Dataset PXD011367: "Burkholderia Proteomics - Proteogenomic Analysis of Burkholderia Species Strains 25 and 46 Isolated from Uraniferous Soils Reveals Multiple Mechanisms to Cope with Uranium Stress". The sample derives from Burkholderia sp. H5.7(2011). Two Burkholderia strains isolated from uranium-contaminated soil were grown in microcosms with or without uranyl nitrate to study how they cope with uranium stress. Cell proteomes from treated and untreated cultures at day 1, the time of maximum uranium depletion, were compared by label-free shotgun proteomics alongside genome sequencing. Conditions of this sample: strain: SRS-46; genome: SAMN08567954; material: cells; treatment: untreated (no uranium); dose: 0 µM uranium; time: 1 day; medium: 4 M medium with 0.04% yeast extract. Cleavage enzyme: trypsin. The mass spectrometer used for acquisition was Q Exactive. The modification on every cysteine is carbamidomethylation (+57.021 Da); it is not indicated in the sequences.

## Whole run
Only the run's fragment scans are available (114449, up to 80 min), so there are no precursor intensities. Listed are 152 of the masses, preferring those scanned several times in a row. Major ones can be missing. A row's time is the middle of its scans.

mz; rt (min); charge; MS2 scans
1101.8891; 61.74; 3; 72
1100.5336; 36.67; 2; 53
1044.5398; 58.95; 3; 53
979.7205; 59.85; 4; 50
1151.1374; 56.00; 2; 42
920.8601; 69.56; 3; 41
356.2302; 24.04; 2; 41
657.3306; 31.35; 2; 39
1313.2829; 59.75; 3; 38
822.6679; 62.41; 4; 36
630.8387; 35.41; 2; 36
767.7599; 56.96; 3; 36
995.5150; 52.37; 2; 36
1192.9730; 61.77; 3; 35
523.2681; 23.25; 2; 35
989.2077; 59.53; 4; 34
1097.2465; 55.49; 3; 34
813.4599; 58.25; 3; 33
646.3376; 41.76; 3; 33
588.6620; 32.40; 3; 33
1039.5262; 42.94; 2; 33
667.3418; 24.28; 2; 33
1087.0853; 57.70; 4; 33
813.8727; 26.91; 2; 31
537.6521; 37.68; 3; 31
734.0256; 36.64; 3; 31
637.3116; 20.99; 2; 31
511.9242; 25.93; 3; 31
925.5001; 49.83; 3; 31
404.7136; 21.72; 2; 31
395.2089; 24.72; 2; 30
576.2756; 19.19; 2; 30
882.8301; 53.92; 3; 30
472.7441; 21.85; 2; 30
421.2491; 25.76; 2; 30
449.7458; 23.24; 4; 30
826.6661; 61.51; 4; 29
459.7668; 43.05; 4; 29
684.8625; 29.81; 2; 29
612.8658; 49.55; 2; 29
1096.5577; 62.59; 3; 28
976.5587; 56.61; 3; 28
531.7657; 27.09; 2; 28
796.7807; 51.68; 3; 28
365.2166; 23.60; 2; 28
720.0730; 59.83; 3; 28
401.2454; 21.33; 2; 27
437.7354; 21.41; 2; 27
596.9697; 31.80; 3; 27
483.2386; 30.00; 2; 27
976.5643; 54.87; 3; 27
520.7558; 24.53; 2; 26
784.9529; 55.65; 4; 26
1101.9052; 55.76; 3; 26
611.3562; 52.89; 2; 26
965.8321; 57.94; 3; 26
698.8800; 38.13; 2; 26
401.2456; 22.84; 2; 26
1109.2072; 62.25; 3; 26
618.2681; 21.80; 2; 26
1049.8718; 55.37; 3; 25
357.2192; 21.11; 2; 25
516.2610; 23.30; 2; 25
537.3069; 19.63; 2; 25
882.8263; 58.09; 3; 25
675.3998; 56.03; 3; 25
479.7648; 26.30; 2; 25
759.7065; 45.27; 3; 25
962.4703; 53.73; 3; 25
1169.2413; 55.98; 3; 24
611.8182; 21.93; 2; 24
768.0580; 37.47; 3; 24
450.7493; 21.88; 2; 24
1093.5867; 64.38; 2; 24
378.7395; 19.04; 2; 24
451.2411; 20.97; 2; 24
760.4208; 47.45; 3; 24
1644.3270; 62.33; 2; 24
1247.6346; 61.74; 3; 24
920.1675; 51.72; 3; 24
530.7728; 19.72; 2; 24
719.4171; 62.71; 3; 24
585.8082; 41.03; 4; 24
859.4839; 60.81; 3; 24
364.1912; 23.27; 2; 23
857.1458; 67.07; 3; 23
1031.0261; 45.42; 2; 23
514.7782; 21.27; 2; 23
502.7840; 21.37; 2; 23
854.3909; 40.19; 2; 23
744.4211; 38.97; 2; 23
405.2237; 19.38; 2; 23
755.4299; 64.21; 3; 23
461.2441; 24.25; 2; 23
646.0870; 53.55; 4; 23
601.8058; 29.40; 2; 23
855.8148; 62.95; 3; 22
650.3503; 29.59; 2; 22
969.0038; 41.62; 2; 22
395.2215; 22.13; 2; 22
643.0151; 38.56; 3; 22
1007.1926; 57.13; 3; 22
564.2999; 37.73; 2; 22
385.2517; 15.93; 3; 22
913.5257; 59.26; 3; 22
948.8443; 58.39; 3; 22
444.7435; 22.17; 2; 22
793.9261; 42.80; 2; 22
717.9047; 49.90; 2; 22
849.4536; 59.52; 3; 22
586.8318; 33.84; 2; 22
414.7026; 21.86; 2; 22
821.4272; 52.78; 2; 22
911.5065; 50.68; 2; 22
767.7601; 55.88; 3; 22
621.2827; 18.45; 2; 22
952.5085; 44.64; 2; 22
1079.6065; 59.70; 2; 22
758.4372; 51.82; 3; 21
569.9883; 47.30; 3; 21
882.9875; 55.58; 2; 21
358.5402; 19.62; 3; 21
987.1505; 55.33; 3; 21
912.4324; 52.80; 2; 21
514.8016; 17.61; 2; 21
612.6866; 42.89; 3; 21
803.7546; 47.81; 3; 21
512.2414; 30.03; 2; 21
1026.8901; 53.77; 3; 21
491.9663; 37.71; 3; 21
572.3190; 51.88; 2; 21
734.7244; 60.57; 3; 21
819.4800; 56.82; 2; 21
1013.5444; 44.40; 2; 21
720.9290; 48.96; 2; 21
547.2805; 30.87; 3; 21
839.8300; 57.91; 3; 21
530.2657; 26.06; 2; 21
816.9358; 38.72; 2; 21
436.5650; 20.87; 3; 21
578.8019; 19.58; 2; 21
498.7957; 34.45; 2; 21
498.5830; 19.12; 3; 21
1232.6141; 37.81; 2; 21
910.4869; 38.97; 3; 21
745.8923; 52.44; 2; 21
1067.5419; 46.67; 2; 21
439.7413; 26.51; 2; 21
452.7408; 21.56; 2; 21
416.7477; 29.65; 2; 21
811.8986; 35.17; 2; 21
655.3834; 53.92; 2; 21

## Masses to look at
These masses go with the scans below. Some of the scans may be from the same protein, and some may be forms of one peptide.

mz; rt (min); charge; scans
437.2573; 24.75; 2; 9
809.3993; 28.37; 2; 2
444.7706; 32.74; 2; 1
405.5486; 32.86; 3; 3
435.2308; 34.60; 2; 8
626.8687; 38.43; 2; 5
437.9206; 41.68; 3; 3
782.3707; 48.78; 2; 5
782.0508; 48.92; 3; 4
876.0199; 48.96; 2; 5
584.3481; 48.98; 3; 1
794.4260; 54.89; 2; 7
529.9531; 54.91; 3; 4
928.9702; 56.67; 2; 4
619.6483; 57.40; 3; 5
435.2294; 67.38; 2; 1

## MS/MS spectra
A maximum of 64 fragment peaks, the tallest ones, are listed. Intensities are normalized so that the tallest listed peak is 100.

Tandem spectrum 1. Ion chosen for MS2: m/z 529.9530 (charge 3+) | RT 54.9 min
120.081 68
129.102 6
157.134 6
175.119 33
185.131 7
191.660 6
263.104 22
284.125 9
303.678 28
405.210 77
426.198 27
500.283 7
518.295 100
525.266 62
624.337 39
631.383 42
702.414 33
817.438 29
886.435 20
First choice: VPDAAAVFDALLTER
Assignment confidence: secure, 99%
Alternatives: none
Fragment annotation: {"120.081": "imm. F", "175.119": "y1", "263.104": "internal-FD", "284.125": "internal-PDA", "405.210": "y3", "426.198": "internal-PDAAA", "500.283": "y4-H2O", "518.295": "y4", "525.266": "b6", "624.337": "b7", "631.383": "y5", "702.414": "y6", "817.438": "y7", "886.435": "b9"}

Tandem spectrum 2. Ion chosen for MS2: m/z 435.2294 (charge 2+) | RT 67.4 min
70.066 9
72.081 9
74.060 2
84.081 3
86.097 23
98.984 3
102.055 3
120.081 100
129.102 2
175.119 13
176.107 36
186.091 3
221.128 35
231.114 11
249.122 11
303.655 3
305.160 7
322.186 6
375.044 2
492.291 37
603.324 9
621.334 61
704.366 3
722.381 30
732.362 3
First choice: FTEGLFR
Assignment confidence: secure, 99%
Alternatives: none
Fragment annotation: {"74.060": "imm. T", "86.097": "imm. L/I", "102.055": "imm. E", "120.081": "imm. F", "175.119": "y1", "221.128": "a2", "231.114": "b2-H2O", "249.122": "b2", "305.160": "y2-NH3", "322.186": "y2", "492.291": "y4", "603.324": "y5-H2O", "621.334": "y5", "704.366": "y6-H2O", "722.381": "y6"}

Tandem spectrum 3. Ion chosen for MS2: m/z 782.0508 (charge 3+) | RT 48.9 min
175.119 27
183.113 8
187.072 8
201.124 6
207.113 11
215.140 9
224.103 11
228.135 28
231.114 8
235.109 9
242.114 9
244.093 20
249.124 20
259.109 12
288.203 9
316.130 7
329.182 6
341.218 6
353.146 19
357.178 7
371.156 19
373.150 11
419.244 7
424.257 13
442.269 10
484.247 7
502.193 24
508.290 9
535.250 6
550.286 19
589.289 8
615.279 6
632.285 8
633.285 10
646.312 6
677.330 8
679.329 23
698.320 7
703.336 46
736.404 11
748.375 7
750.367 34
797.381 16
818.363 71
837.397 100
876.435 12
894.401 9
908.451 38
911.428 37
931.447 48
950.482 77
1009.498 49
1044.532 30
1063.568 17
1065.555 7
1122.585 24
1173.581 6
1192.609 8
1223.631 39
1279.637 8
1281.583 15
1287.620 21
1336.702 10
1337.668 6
First choice: YAGKDYVNPGSEILSAEMMLR
Assignment confidence: secure, 99%
Alternatives: none
Fragment annotation: {"175.119": "y1", "207.113": "a2", "224.103": "internal-PGS-H2O", "235.109": "b2", "242.114": "internal-PGS", "288.203": "y2", "371.156": "internal-PGSE", "419.244": "y3", "535.250": "b5", "550.286": "y4", "632.285": "b12-H2O++", "679.329": "y5", "698.320": "b6", "750.367": "y6", "797.381": "b7", "837.397": "y7", "894.401": "b8-NH3", "911.428": "b8", "950.482": "y8", "1063.568": "y9", "1192.609": "y10", "1279.637": "y11", "1281.583": "b12"}
Probably co-isolated: EFGGELIDGGPWMR/2 at m/z 782.37, with y4 589.289, b6 633.285, y5 646.312, y6 703.336, y7 818.363, y8 931.447, y9 1044.532, y10 1173.581, y12 1287.620

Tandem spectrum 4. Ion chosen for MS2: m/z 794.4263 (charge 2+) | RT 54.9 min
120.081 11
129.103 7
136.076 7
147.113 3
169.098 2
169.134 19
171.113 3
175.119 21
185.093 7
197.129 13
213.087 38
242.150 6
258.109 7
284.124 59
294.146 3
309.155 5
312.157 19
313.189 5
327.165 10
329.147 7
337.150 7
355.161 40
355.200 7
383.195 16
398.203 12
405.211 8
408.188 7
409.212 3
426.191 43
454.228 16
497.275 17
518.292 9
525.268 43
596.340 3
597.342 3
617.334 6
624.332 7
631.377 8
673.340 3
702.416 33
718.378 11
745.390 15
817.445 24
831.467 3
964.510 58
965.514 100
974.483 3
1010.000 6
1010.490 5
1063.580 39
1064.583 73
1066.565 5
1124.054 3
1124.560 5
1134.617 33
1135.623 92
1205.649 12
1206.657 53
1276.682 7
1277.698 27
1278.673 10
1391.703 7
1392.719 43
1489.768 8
The same neutral mass as scan 1, at another charge and at about the same time. Recurring here: that scan's b6, b7, y1, y3, y4, y5, y6 and y7.
First choice: VPDAAAVFDALLTER
Assignment confidence: secure, 99%
Alternatives: none
Fragment annotation: {"120.081": "imm. F", "169.134": "a2", "175.119": "y1", "197.129": "b2", "242.150": "internal-AAV", "258.109": "internal-DAA", "284.124": "internal-PDA", "294.146": "b3-H2O", "312.157": "b3", "313.189": "internal-AAAV", "329.147": "internal-DAAA", "355.161": "internal-PDAA", "355.200": "a4", "383.195": "b4", "405.211": "y3", "454.228": "b5", "497.275": "a6", "518.292": "y4", "525.268": "b6", "596.340": "a7", "624.332": "b7", "631.377": "y5", "702.416": "y6", "817.445": "y7", "964.510": "y8", "1063.580": "y9", "1134.617": "y10", "1205.649": "y11", "1276.682": "y12", "1391.703": "y13"}

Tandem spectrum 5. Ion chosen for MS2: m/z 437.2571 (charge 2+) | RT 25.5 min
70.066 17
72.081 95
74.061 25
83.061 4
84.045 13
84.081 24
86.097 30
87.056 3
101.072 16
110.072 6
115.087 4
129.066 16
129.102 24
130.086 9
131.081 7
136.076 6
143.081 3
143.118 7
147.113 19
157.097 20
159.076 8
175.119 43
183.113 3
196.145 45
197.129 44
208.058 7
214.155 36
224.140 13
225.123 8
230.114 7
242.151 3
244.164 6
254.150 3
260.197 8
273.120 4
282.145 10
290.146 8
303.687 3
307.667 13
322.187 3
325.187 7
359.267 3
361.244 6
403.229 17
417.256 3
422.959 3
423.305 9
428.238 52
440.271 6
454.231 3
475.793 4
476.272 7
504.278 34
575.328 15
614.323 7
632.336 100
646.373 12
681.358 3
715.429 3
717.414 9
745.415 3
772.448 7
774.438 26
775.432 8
First choice: VGAAVDTLK
Assignment confidence: probable, 90%
Alternatives: TGNEIVIK (outside chance, 5%)
Another sequence also explains some of the peaks.
Fragment annotation (best match): {"72.081": "imm. V", "74.061": "imm. T", "84.081": "imm. K-NH3", "86.097": "imm. L/I", "129.102": "a2", "130.086": "y1-NH3", "147.113": "y1", "157.097": "b2", "242.151": "internal-AAV", "260.197": "y2", "361.244": "y3", "476.272": "y4", "646.373": "y6", "717.414": "y7", "774.438": "y8"}

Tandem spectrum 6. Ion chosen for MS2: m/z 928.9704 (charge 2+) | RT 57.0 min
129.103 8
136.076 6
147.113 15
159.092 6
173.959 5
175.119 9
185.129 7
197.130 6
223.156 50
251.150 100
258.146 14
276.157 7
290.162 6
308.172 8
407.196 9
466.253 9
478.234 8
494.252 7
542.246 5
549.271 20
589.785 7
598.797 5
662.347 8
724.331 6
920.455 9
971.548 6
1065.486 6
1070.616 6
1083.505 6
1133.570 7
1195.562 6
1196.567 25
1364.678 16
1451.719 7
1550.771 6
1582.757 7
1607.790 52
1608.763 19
First choice: HLGWTEAADTIIAAMEK
Assignment confidence: secure, 99%
Alternatives: none
Fragment annotation: {"129.103": "y1-H2O", "147.113": "y1", "159.092": "imm. W", "185.129": "internal-IA", "223.156": "a2", "251.150": "b2", "258.146": "y2-H2O", "276.157": "y2", "290.162": "b3-H2O", "308.172": "b3", "407.196": "y3", "466.253": "a4", "478.234": "y4", "494.252": "b4", "549.271": "y5", "920.455": "precursor-NH3++"}

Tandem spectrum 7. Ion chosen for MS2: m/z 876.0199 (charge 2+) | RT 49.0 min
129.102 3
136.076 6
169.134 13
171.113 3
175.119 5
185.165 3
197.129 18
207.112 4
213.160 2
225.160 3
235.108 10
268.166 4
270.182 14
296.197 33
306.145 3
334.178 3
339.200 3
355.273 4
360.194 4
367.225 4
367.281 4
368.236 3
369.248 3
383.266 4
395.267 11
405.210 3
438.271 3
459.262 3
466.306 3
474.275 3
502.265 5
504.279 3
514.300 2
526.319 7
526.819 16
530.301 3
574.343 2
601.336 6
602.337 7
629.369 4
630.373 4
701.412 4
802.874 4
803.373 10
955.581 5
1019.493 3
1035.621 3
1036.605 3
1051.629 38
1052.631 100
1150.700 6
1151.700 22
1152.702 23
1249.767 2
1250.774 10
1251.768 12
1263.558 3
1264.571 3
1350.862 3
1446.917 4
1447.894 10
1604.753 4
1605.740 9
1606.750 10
First choice: YAAPVVVPPTVAILGAGR
Assignment confidence: probable, 90%
Alternatives: none
Fragment annotation: {"136.076": "imm. Y", "175.119": "y1", "207.112": "a2", "235.108": "b2", "306.145": "b3", "474.275": "a5", "502.265": "b5", "526.319": "y11++", "601.336": "b6", "1051.629": "y11", "1150.700": "y12", "1249.767": "y13"}
Probably co-isolated: IGVLVGSGIGGLPMIEDTHQTYVDR/3 at m/z 876.46, with b2 171.113, b3 270.182, b4 383.266, y8 1019.493, y10 1263.558

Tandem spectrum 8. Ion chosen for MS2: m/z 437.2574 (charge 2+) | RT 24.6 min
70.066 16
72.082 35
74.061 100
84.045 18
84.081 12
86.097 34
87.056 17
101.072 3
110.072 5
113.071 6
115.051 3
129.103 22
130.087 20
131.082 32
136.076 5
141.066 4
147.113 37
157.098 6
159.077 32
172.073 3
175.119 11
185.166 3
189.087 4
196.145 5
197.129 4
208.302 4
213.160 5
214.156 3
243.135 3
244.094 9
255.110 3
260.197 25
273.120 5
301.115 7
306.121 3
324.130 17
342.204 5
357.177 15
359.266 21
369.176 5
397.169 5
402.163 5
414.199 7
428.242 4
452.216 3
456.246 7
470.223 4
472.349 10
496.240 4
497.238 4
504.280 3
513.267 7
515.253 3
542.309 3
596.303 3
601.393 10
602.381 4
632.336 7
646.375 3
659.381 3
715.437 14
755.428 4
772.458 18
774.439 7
First choice: TGNEIVIK
Assignment confidence: secure, 99%
Alternatives: none
Fragment annotation: {"72.082": "imm. V", "74.061": "a1", "84.045": "imm. E-H2O", "84.081": "imm. K-NH3", "86.097": "imm. L/I", "87.056": "imm. N", "129.103": "y1-H2O", "130.087": "y1-NH3", "131.082": "a2", "141.066": "b2-H2O", "147.113": "y1", "159.077": "b2", "172.073": "internal-GN", "185.166": "internal-IV-CO", "213.160": "internal-IV", "243.135": "internal-EI", "244.094": "internal-NE", "255.110": "b3-H2O", "260.197": "y2", "273.120": "b3", "301.115": "internal-GNE", "342.204": "internal-EIV", "357.177": "internal-NEI", "359.266": "y3", "402.163": "b4", "414.199": "internal-GNEI", "456.246": "internal-NEIV", "472.349": "y4", "497.238": "b5-H2O", "596.303": "b6-H2O", "601.393": "y5", "715.437": "y6", "755.428": "y7-NH3", "772.458": "y7"}

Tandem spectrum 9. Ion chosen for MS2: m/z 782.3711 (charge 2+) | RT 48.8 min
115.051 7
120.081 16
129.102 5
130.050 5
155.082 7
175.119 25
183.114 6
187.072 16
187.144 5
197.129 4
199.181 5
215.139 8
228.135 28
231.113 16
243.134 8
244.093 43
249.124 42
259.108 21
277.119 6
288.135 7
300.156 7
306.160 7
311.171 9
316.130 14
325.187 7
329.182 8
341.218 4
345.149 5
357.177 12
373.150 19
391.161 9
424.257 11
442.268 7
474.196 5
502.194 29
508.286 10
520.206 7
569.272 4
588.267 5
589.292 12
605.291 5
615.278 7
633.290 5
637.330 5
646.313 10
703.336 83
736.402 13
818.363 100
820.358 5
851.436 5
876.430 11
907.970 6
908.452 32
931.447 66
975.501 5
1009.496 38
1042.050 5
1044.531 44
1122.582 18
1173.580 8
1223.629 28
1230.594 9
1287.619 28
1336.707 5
First choice: EFGGELIDGGPWMR
Assignment confidence: secure, 99%
Alternatives: none
Fragment annotation: {"115.051": "internal-GG", "120.081": "imm. F", "155.082": "internal-GP", "175.119": "y1", "187.072": "internal-GE", "215.139": "internal-EL-CO", "243.134": "internal-EL", "244.093": "internal-GGE", "249.124": "a2", "259.108": "b2-H2O", "277.119": "b2", "300.156": "internal-GEL", "306.160": "y2", "316.130": "b3-H2O", "357.177": "internal-GGEL", "373.150": "b4-H2O", "391.161": "b4", "502.194": "b5-H2O", "520.206": "b5", "589.292": "y4", "605.291": "a6", "615.278": "b6-H2O", "633.290": "b6", "646.313": "y5", "703.336": "y6", "818.363": "y7", "931.447": "y8", "1044.531": "y9", "1173.580": "y10", "1230.594": "y11", "1287.619": "y12"}

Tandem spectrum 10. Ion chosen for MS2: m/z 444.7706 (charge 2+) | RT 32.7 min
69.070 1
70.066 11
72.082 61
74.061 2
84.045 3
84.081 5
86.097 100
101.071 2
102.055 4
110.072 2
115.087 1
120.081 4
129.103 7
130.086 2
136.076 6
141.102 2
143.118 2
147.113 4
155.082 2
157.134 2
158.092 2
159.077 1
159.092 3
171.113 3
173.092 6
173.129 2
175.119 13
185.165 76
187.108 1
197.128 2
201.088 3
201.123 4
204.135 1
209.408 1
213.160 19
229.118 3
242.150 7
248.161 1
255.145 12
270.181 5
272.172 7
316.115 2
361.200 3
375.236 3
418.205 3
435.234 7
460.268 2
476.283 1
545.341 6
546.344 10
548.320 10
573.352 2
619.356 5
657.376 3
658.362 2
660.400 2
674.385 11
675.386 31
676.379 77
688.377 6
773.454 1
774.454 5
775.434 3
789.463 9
First choice: VLGALYPR
Assignment confidence: secure, 98%
Alternatives: none
Fragment annotation: {"70.066": "imm. P", "72.082": "imm. V", "86.097": "imm. L/I", "136.076": "imm. Y", "143.118": "internal-LG-CO", "158.092": "y1-NH3", "171.113": "internal-LG", "175.119": "y1", "185.165": "a2", "213.160": "b2", "242.150": "internal-LGA", "255.145": "y2-NH3", "270.181": "b3", "272.172": "y2", "418.205": "y3-NH3", "435.234": "y3", "548.320": "y4", "619.356": "y5", "676.379": "y6", "789.463": "y7"}
Probably co-isolated: LVEGLSIR/2 at m/z 443.77, with y3 375.236, y5 545.341, y6 674.385, y7 773.454

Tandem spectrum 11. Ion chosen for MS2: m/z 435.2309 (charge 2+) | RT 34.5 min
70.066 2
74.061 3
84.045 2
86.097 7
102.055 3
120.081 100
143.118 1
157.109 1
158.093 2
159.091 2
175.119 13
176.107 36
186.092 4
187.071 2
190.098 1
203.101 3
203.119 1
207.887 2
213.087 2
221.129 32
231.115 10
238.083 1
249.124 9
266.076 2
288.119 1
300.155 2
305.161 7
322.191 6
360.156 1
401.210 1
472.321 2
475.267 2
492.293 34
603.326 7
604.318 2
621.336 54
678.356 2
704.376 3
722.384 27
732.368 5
Same precursor as scan 2, but 33 min earlier. Shared peaks include that scan's b2, y1, y2, y4, y5 and y6.
First choice: FTEGLFR
Assignment confidence: secure, 99%
Alternatives: none
Fragment annotation: {"74.061": "imm. T", "84.045": "imm. E-H2O", "86.097": "imm. L/I", "102.055": "imm. E", "120.081": "imm. F", "157.109": "y1-H2O", "158.093": "y1-NH3", "175.119": "y1", "187.071": "internal-EG", "221.129": "a2", "231.115": "b2-H2O", "249.124": "b2", "288.119": "internal-TEG", "300.155": "internal-EGL", "305.161": "y2-NH3", "322.191": "y2", "360.156": "b3-H2O", "475.267": "y4-NH3", "492.293": "y4", "603.326": "y5-H2O", "621.336": "y5", "704.376": "y6-H2O", "722.384": "y6"}

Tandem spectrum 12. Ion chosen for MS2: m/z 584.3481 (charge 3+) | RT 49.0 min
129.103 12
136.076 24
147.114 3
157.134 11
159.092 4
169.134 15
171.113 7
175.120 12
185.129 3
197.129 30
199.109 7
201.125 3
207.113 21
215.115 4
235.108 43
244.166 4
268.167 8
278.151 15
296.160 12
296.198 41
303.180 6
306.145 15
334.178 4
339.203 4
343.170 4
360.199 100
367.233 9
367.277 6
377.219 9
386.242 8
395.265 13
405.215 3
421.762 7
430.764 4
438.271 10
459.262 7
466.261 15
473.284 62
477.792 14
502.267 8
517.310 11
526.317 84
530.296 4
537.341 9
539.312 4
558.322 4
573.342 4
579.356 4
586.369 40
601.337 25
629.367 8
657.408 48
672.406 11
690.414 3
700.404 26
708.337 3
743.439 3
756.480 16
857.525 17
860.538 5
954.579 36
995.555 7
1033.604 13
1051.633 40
Same neutral mass as scan 7, at another charge and at about the same time. The peaks in common include that scan's b2, b3, b5, b6, y1, y11 and y11++.
First choice: YAAPVVVPPTVAILGAGR
Assignment confidence: secure, 99%
Alternatives: none
Fragment annotation: {"136.076": "imm. Y", "157.134": "internal-AI-CO", "169.134": "internal-PV-CO", "171.113": "internal-VA", "175.120": "y1", "185.129": "internal-AI", "197.129": "internal-PV", "199.109": "internal-PT", "201.125": "internal-TV", "207.113": "a2", "215.115": "y2-NH3", "235.108": "b2", "268.167": "internal-APV", "278.151": "a3", "296.160": "internal-PPT", "296.198": "internal-PVV", "303.180": "y3", "306.145": "b3", "339.203": "internal-AAPV", "343.170": "y4-NH3", "360.199": "y4", "367.233": "internal-APVV", "395.265": "internal-PVVV", "473.284": "y5", "477.792": "y10++", "502.267": "b5", "517.310": "y11-H2O++", "526.317": "y11++", "573.342": "a6", "586.369": "y6", "601.337": "b6", "657.408": "y7", "672.406": "a7", "700.404": "b7", "756.480": "y8", "857.525": "y9", "954.579": "y10", "995.555": "b10", "1033.604": "y11-H2O", "1051.633": "y11"}

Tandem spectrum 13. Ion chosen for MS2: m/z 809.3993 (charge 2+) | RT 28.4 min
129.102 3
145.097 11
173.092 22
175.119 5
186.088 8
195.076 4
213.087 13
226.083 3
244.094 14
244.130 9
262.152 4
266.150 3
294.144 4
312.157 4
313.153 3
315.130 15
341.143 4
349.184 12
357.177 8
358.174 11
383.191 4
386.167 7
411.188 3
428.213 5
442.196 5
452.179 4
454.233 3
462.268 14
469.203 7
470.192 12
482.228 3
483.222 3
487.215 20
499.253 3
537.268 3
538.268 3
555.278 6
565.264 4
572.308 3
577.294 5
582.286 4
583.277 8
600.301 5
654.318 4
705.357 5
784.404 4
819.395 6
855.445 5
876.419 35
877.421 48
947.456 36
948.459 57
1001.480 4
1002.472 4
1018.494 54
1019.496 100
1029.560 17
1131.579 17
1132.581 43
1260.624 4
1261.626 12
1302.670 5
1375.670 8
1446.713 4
First choice: TAANEIAAGNQDLSSR
Assignment confidence: secure, 99%
Alternatives: none
Fragment annotation: {"145.097": "a2", "173.092": "b2", "175.119": "y1", "186.088": "internal-AN", "226.083": "internal-NE-H2O", "244.094": "internal-NE", "244.130": "b3", "262.152": "y2", "315.130": "internal-ANE", "341.143": "b4-NH3", "349.184": "y3", "357.177": "internal-NEI", "358.174": "b4", "386.167": "internal-AANE", "428.213": "internal-ANEI", "462.268": "y4", "469.203": "b5-H2O", "470.192": "b5-NH3", "487.215": "b5", "572.308": "a6", "577.294": "y5", "582.286": "b6-H2O", "583.277": "b6-NH3", "600.301": "b6", "654.318": "b7-NH3", "705.357": "y6", "819.395": "y7", "876.419": "y8", "947.456": "y9", "1018.494": "y10", "1131.579": "y11", "1260.624": "y12"}

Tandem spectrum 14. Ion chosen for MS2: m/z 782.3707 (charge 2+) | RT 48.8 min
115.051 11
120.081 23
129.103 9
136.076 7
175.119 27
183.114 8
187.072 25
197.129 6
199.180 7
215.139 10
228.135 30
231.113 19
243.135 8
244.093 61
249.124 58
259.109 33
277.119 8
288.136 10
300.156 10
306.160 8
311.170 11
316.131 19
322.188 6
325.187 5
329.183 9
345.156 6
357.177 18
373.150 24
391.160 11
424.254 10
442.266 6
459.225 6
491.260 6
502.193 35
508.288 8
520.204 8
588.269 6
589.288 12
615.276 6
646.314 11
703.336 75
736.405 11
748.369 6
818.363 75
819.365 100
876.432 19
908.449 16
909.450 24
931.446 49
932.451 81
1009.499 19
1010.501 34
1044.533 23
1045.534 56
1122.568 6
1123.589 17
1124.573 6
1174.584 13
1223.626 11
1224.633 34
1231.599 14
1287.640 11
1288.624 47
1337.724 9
Same precursor as scan 9 and at about the same time. Recurring here: that scan's y1, y2, y4, y5, y6, y7, y8 and y9.
First choice: EFGGELIDGGPWMR
Assignment confidence: secure, 99%
Alternatives: none
Fragment annotation: {"120.081": "imm. F", "175.119": "y1", "244.093": "internal-GGE", "249.124": "a2", "259.109": "b2-H2O", "277.119": "b2", "300.156": "internal-GEL", "306.160": "y2", "316.131": "b3-H2O", "357.177": "internal-GGEL", "373.150": "b4-H2O", "391.160": "b4", "502.193": "b5-H2O", "520.204": "b5", "589.288": "y4", "615.276": "b6-H2O", "646.314": "y5", "703.336": "y6", "818.363": "y7", "931.446": "y8", "1044.533": "y9"}

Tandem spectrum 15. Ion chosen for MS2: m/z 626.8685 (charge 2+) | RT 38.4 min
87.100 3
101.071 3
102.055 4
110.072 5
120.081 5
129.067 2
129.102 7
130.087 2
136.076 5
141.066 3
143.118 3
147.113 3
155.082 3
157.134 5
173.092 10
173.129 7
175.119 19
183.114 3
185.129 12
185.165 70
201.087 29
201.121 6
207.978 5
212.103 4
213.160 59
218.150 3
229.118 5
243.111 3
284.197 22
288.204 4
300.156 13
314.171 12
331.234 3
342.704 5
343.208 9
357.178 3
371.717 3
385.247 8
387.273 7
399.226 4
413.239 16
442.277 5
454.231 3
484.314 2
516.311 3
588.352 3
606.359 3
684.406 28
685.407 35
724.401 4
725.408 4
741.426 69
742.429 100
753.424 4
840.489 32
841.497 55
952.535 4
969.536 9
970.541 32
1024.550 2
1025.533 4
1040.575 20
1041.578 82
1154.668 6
First choice: VLAEVGPAEVLR
Assignment confidence: secure, 99%
Alternatives: none
Fragment annotation: {"102.055": "imm. E", "155.082": "internal-GP", "157.134": "internal-LA-CO", "173.092": "internal-AE-CO", "175.119": "y1", "185.129": "internal-LA", "185.165": "a2", "201.087": "internal-AE", "213.160": "b2", "229.118": "internal-EV", "284.197": "b3", "288.204": "y2", "300.156": "internal-AEV", "314.171": "internal-LAE", "342.704": "y6++", "357.178": "internal-AEVG", "385.247": "a4", "387.273": "y3", "413.239": "b4", "516.311": "y4", "684.406": "y6", "724.401": "y7-NH3", "741.426": "y7", "840.489": "y8", "969.536": "y9", "1040.575": "y10"}

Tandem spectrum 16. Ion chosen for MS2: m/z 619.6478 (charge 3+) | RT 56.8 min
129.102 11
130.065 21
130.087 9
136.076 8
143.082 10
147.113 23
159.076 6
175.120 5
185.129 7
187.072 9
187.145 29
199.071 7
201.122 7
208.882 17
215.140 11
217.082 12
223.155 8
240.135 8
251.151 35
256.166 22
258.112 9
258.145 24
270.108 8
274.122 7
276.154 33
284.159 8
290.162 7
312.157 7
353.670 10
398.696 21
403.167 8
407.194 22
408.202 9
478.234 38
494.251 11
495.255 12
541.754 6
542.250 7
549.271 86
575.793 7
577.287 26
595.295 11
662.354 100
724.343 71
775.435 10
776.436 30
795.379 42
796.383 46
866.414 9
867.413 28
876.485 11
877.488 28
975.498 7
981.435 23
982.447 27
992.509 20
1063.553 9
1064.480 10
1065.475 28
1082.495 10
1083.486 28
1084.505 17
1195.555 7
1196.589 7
The same neutral mass as scan 6, in a different charge state and at about the same time. Recurring here: scan 6's b2, b4, y1, y2, y3, y4 and y5.
First choice: HLGWTEAADTIIAAMEK
Assignment confidence: secure, 99%
Alternatives: none
Fragment annotation: {"129.102": "y1-H2O", "130.087": "y1-NH3", "143.082": "internal-AA", "147.113": "y1", "159.076": "internal-AD-CO", "185.129": "internal-IA", "187.072": "internal-AD", "187.145": "internal-TI-CO", "199.071": "internal-DT-H2O", "215.140": "internal-TI", "217.082": "internal-DT", "223.155": "a2", "251.151": "b2", "256.166": "internal-IAA", "258.145": "y2-H2O", "274.122": "internal-AAM", "276.154": "y2", "290.162": "b3-H2O", "353.670": "b6-H2O++", "403.167": "internal-AAME", "407.194": "y3", "478.234": "y4", "494.251": "b4", "541.754": "b10++", "549.271": "y5", "577.287": "b5-H2O", "595.295": "b5", "662.354": "y6", "724.343": "b6", "775.435": "y7", "795.379": "b7", "866.414": "b8", "876.485": "y8", "981.435": "b9", "982.447": "b9 13C", "1064.480": "b10-H2O", "1082.495": "b10", "1195.555": "b11"}

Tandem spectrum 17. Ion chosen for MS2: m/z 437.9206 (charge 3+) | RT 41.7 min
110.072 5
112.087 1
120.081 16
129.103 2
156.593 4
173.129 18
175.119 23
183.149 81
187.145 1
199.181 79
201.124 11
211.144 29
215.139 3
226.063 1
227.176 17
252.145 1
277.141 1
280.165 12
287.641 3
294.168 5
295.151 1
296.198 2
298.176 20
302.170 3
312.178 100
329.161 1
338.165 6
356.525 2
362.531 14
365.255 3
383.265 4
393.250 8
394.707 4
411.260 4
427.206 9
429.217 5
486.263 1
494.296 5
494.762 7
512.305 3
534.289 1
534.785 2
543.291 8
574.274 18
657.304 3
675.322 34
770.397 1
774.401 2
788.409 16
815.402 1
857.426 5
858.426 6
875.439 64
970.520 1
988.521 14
First choice: LLPLSLTFDHR
Assignment confidence: secure, 99%
Alternatives: none
Fragment annotation: {"110.072": "imm. H", "112.087": "imm. R-NH3", "120.081": "imm. F", "156.593": "y2++", "173.129": "internal-LS-CO", "175.119": "y1", "183.149": "internal-LP-CO", "187.145": "internal-LT-CO", "199.181": "a2", "201.124": "internal-LS", "211.144": "internal-LP", "215.139": "internal-LT", "227.176": "b2", "280.165": "internal-PLS-H2O", "287.641": "y4++", "294.168": "y2-H2O", "295.151": "y2-NH3", "298.176": "internal-PLS", "302.170": "internal-SLT", "312.178": "y2", "329.161": "y5-H2O++", "338.165": "y5++", "362.531": "y9+++", "394.707": "y6++", "411.260": "internal-LPLS", "427.206": "y3", "429.217": "y7-H2O++", "494.762": "y8++", "534.289": "y9-H2O++", "543.291": "y9++", "574.274": "y4", "675.322": "y5", "770.397": "y6-H2O", "788.409": "y6", "857.426": "y7-H2O", "875.439": "y7", "970.520": "y8-H2O", "988.521": "y8"}

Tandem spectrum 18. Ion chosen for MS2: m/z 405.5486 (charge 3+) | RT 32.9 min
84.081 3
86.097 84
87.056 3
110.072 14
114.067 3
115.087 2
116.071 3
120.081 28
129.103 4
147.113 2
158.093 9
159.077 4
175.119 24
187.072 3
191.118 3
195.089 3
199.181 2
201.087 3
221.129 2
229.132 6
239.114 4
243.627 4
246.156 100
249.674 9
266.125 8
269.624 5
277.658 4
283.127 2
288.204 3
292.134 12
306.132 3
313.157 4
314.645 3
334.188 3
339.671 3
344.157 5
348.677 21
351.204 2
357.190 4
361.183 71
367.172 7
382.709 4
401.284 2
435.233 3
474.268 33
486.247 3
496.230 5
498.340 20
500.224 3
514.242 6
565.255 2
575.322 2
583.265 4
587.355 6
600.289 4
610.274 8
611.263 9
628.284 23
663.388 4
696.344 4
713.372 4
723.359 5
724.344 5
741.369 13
First choice: AGHTFNLLDAR
Assignment confidence: secure, 99%
Alternatives: none
Fragment annotation: {"86.097": "imm. L/I", "87.056": "imm. N", "110.072": "imm. H", "120.081": "imm. F", "158.093": "y1-NH3", "159.077": "internal-DA-CO", "175.119": "y1", "187.072": "internal-DA", "195.089": "internal-GH", "229.132": "y2-NH3", "239.114": "internal-HT", "246.156": "y2", "266.125": "b3", "306.132": "b6-NH3++", "314.645": "b6++", "344.157": "y3-NH3", "351.204": "y6++", "361.183": "y3", "367.172": "b4", "474.268": "y4", "486.247": "a5", "496.230": "b5-H2O", "500.224": "internal-HTFN", "514.242": "b5", "587.355": "y5", "600.289": "a6", "610.274": "b6-H2O", "611.263": "b6-NH3", "628.284": "b6", "713.372": "a7", "723.359": "b7-H2O", "724.344": "b7-NH3", "741.369": "b7"}

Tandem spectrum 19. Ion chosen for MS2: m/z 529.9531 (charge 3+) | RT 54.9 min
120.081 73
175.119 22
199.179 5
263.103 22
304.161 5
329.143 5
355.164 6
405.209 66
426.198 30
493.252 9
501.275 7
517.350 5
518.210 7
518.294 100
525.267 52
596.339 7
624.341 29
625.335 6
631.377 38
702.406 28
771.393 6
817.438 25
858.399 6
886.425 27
Same precursor as scan 1 and at about the same time. Recurring here: scan 1's b7, b9, y1, y3, y4, y5, y6 and y7.
First choice: VPDAAAVFDALLTER
Assignment confidence: secure, 99%
Alternatives: none
Fragment annotation: {"120.081": "imm. F", "175.119": "y1", "263.103": "internal-FD", "304.161": "y2", "329.143": "internal-DAAA", "355.164": "internal-PDAA", "405.209": "y3", "426.198": "internal-PDAAA", "518.294": "y4", "525.267": "b6", "596.339": "a7", "624.341": "b7", "631.377": "y5", "702.406": "y6", "771.393": "b8", "817.438": "y7", "886.425": "b9"}

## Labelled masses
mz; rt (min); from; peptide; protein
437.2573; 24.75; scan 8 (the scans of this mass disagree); TGNEIVIK; Isocitrate dehydrogenase [NADP] (A0A0J5VW45)
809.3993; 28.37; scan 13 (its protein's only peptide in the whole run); TAANEIAAGNQDLSSR; Methyl-accepting chemotaxis (MCP) signaling domain protein (A0AA88Z2B2) (rests on one peptide)
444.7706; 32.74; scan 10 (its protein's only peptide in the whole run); VLGALYPR; anmK (rests on one peptide)
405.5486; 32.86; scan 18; AGHTFNLLDAR; glyQ
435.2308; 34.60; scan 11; FTEGLFR; Isocitrate dehydrogenase [NADP] (A0A0J5VW45)
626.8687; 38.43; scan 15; VLAEVGPAEVLR; Dihydrolipoamide acetyltransferase component of pyruvate dehydrogenase complex (A0A1B4PV15)
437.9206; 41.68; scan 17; LLPLSLTFDHR; Dihydrolipoamide acetyltransferase component of pyruvate dehydrogenase complex (A0A1B4PV15)
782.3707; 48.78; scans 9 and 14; EFGGELIDGGPWMR; Isocitrate dehydrogenase [NADP] (A0A0J5VW45)
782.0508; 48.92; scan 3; YAGKDYVNPGSEILSAEMMLR; Isocitrate dehydrogenase [NADP] (A0A0J5VW45)
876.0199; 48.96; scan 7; YAAPVVVPPTVAILGAGR; Dihydrolipoamide acetyltransferase component of pyruvate dehydrogenase complex (A0A1B4PV15)
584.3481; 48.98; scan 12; YAAPVVVPPTVAILGAGR; Dihydrolipoamide acetyltransferase component of pyruvate dehydrogenase complex (A0A1B4PV15)
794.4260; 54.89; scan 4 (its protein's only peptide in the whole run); VPDAAAVFDALLTER; hisC2 (rests on one peptide)
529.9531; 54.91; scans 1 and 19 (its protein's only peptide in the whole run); VPDAAAVFDALLTER; hisC2 (rests on one peptide)
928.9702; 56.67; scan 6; HLGWTEAADTIIAAMEK; Isocitrate dehydrogenase [NADP] (A0A0J5VW45)
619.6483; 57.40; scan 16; HLGWTEAADTIIAAMEK; Isocitrate dehydrogenase [NADP] (A0A0J5VW45)
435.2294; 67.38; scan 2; FTEGLFR; Isocitrate dehydrogenase [NADP] (A0A0J5VW45)

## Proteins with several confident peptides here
- Scans 2, 3, 6, 8, 9, 11, 14 and 16: 5 peptides of Isocitrate dehydrogenase [NADP] (VL15_38600, A0A0J5VW45, Burkholderia cepacia). These scans cover residues 238-244, 254-267, 273-280 and 347-384 of its 418 residues.
- Scans 7, 12, 15 and 17: 3 peptides of Dihydrolipoamide acetyltransferase component of pyruvate dehydrogenase complex (WT26_18235, A0A1B4PV15, Burkholderia cepacia). These scans cover residues 159-170, 308-325 and 342-352 of its 374 residues.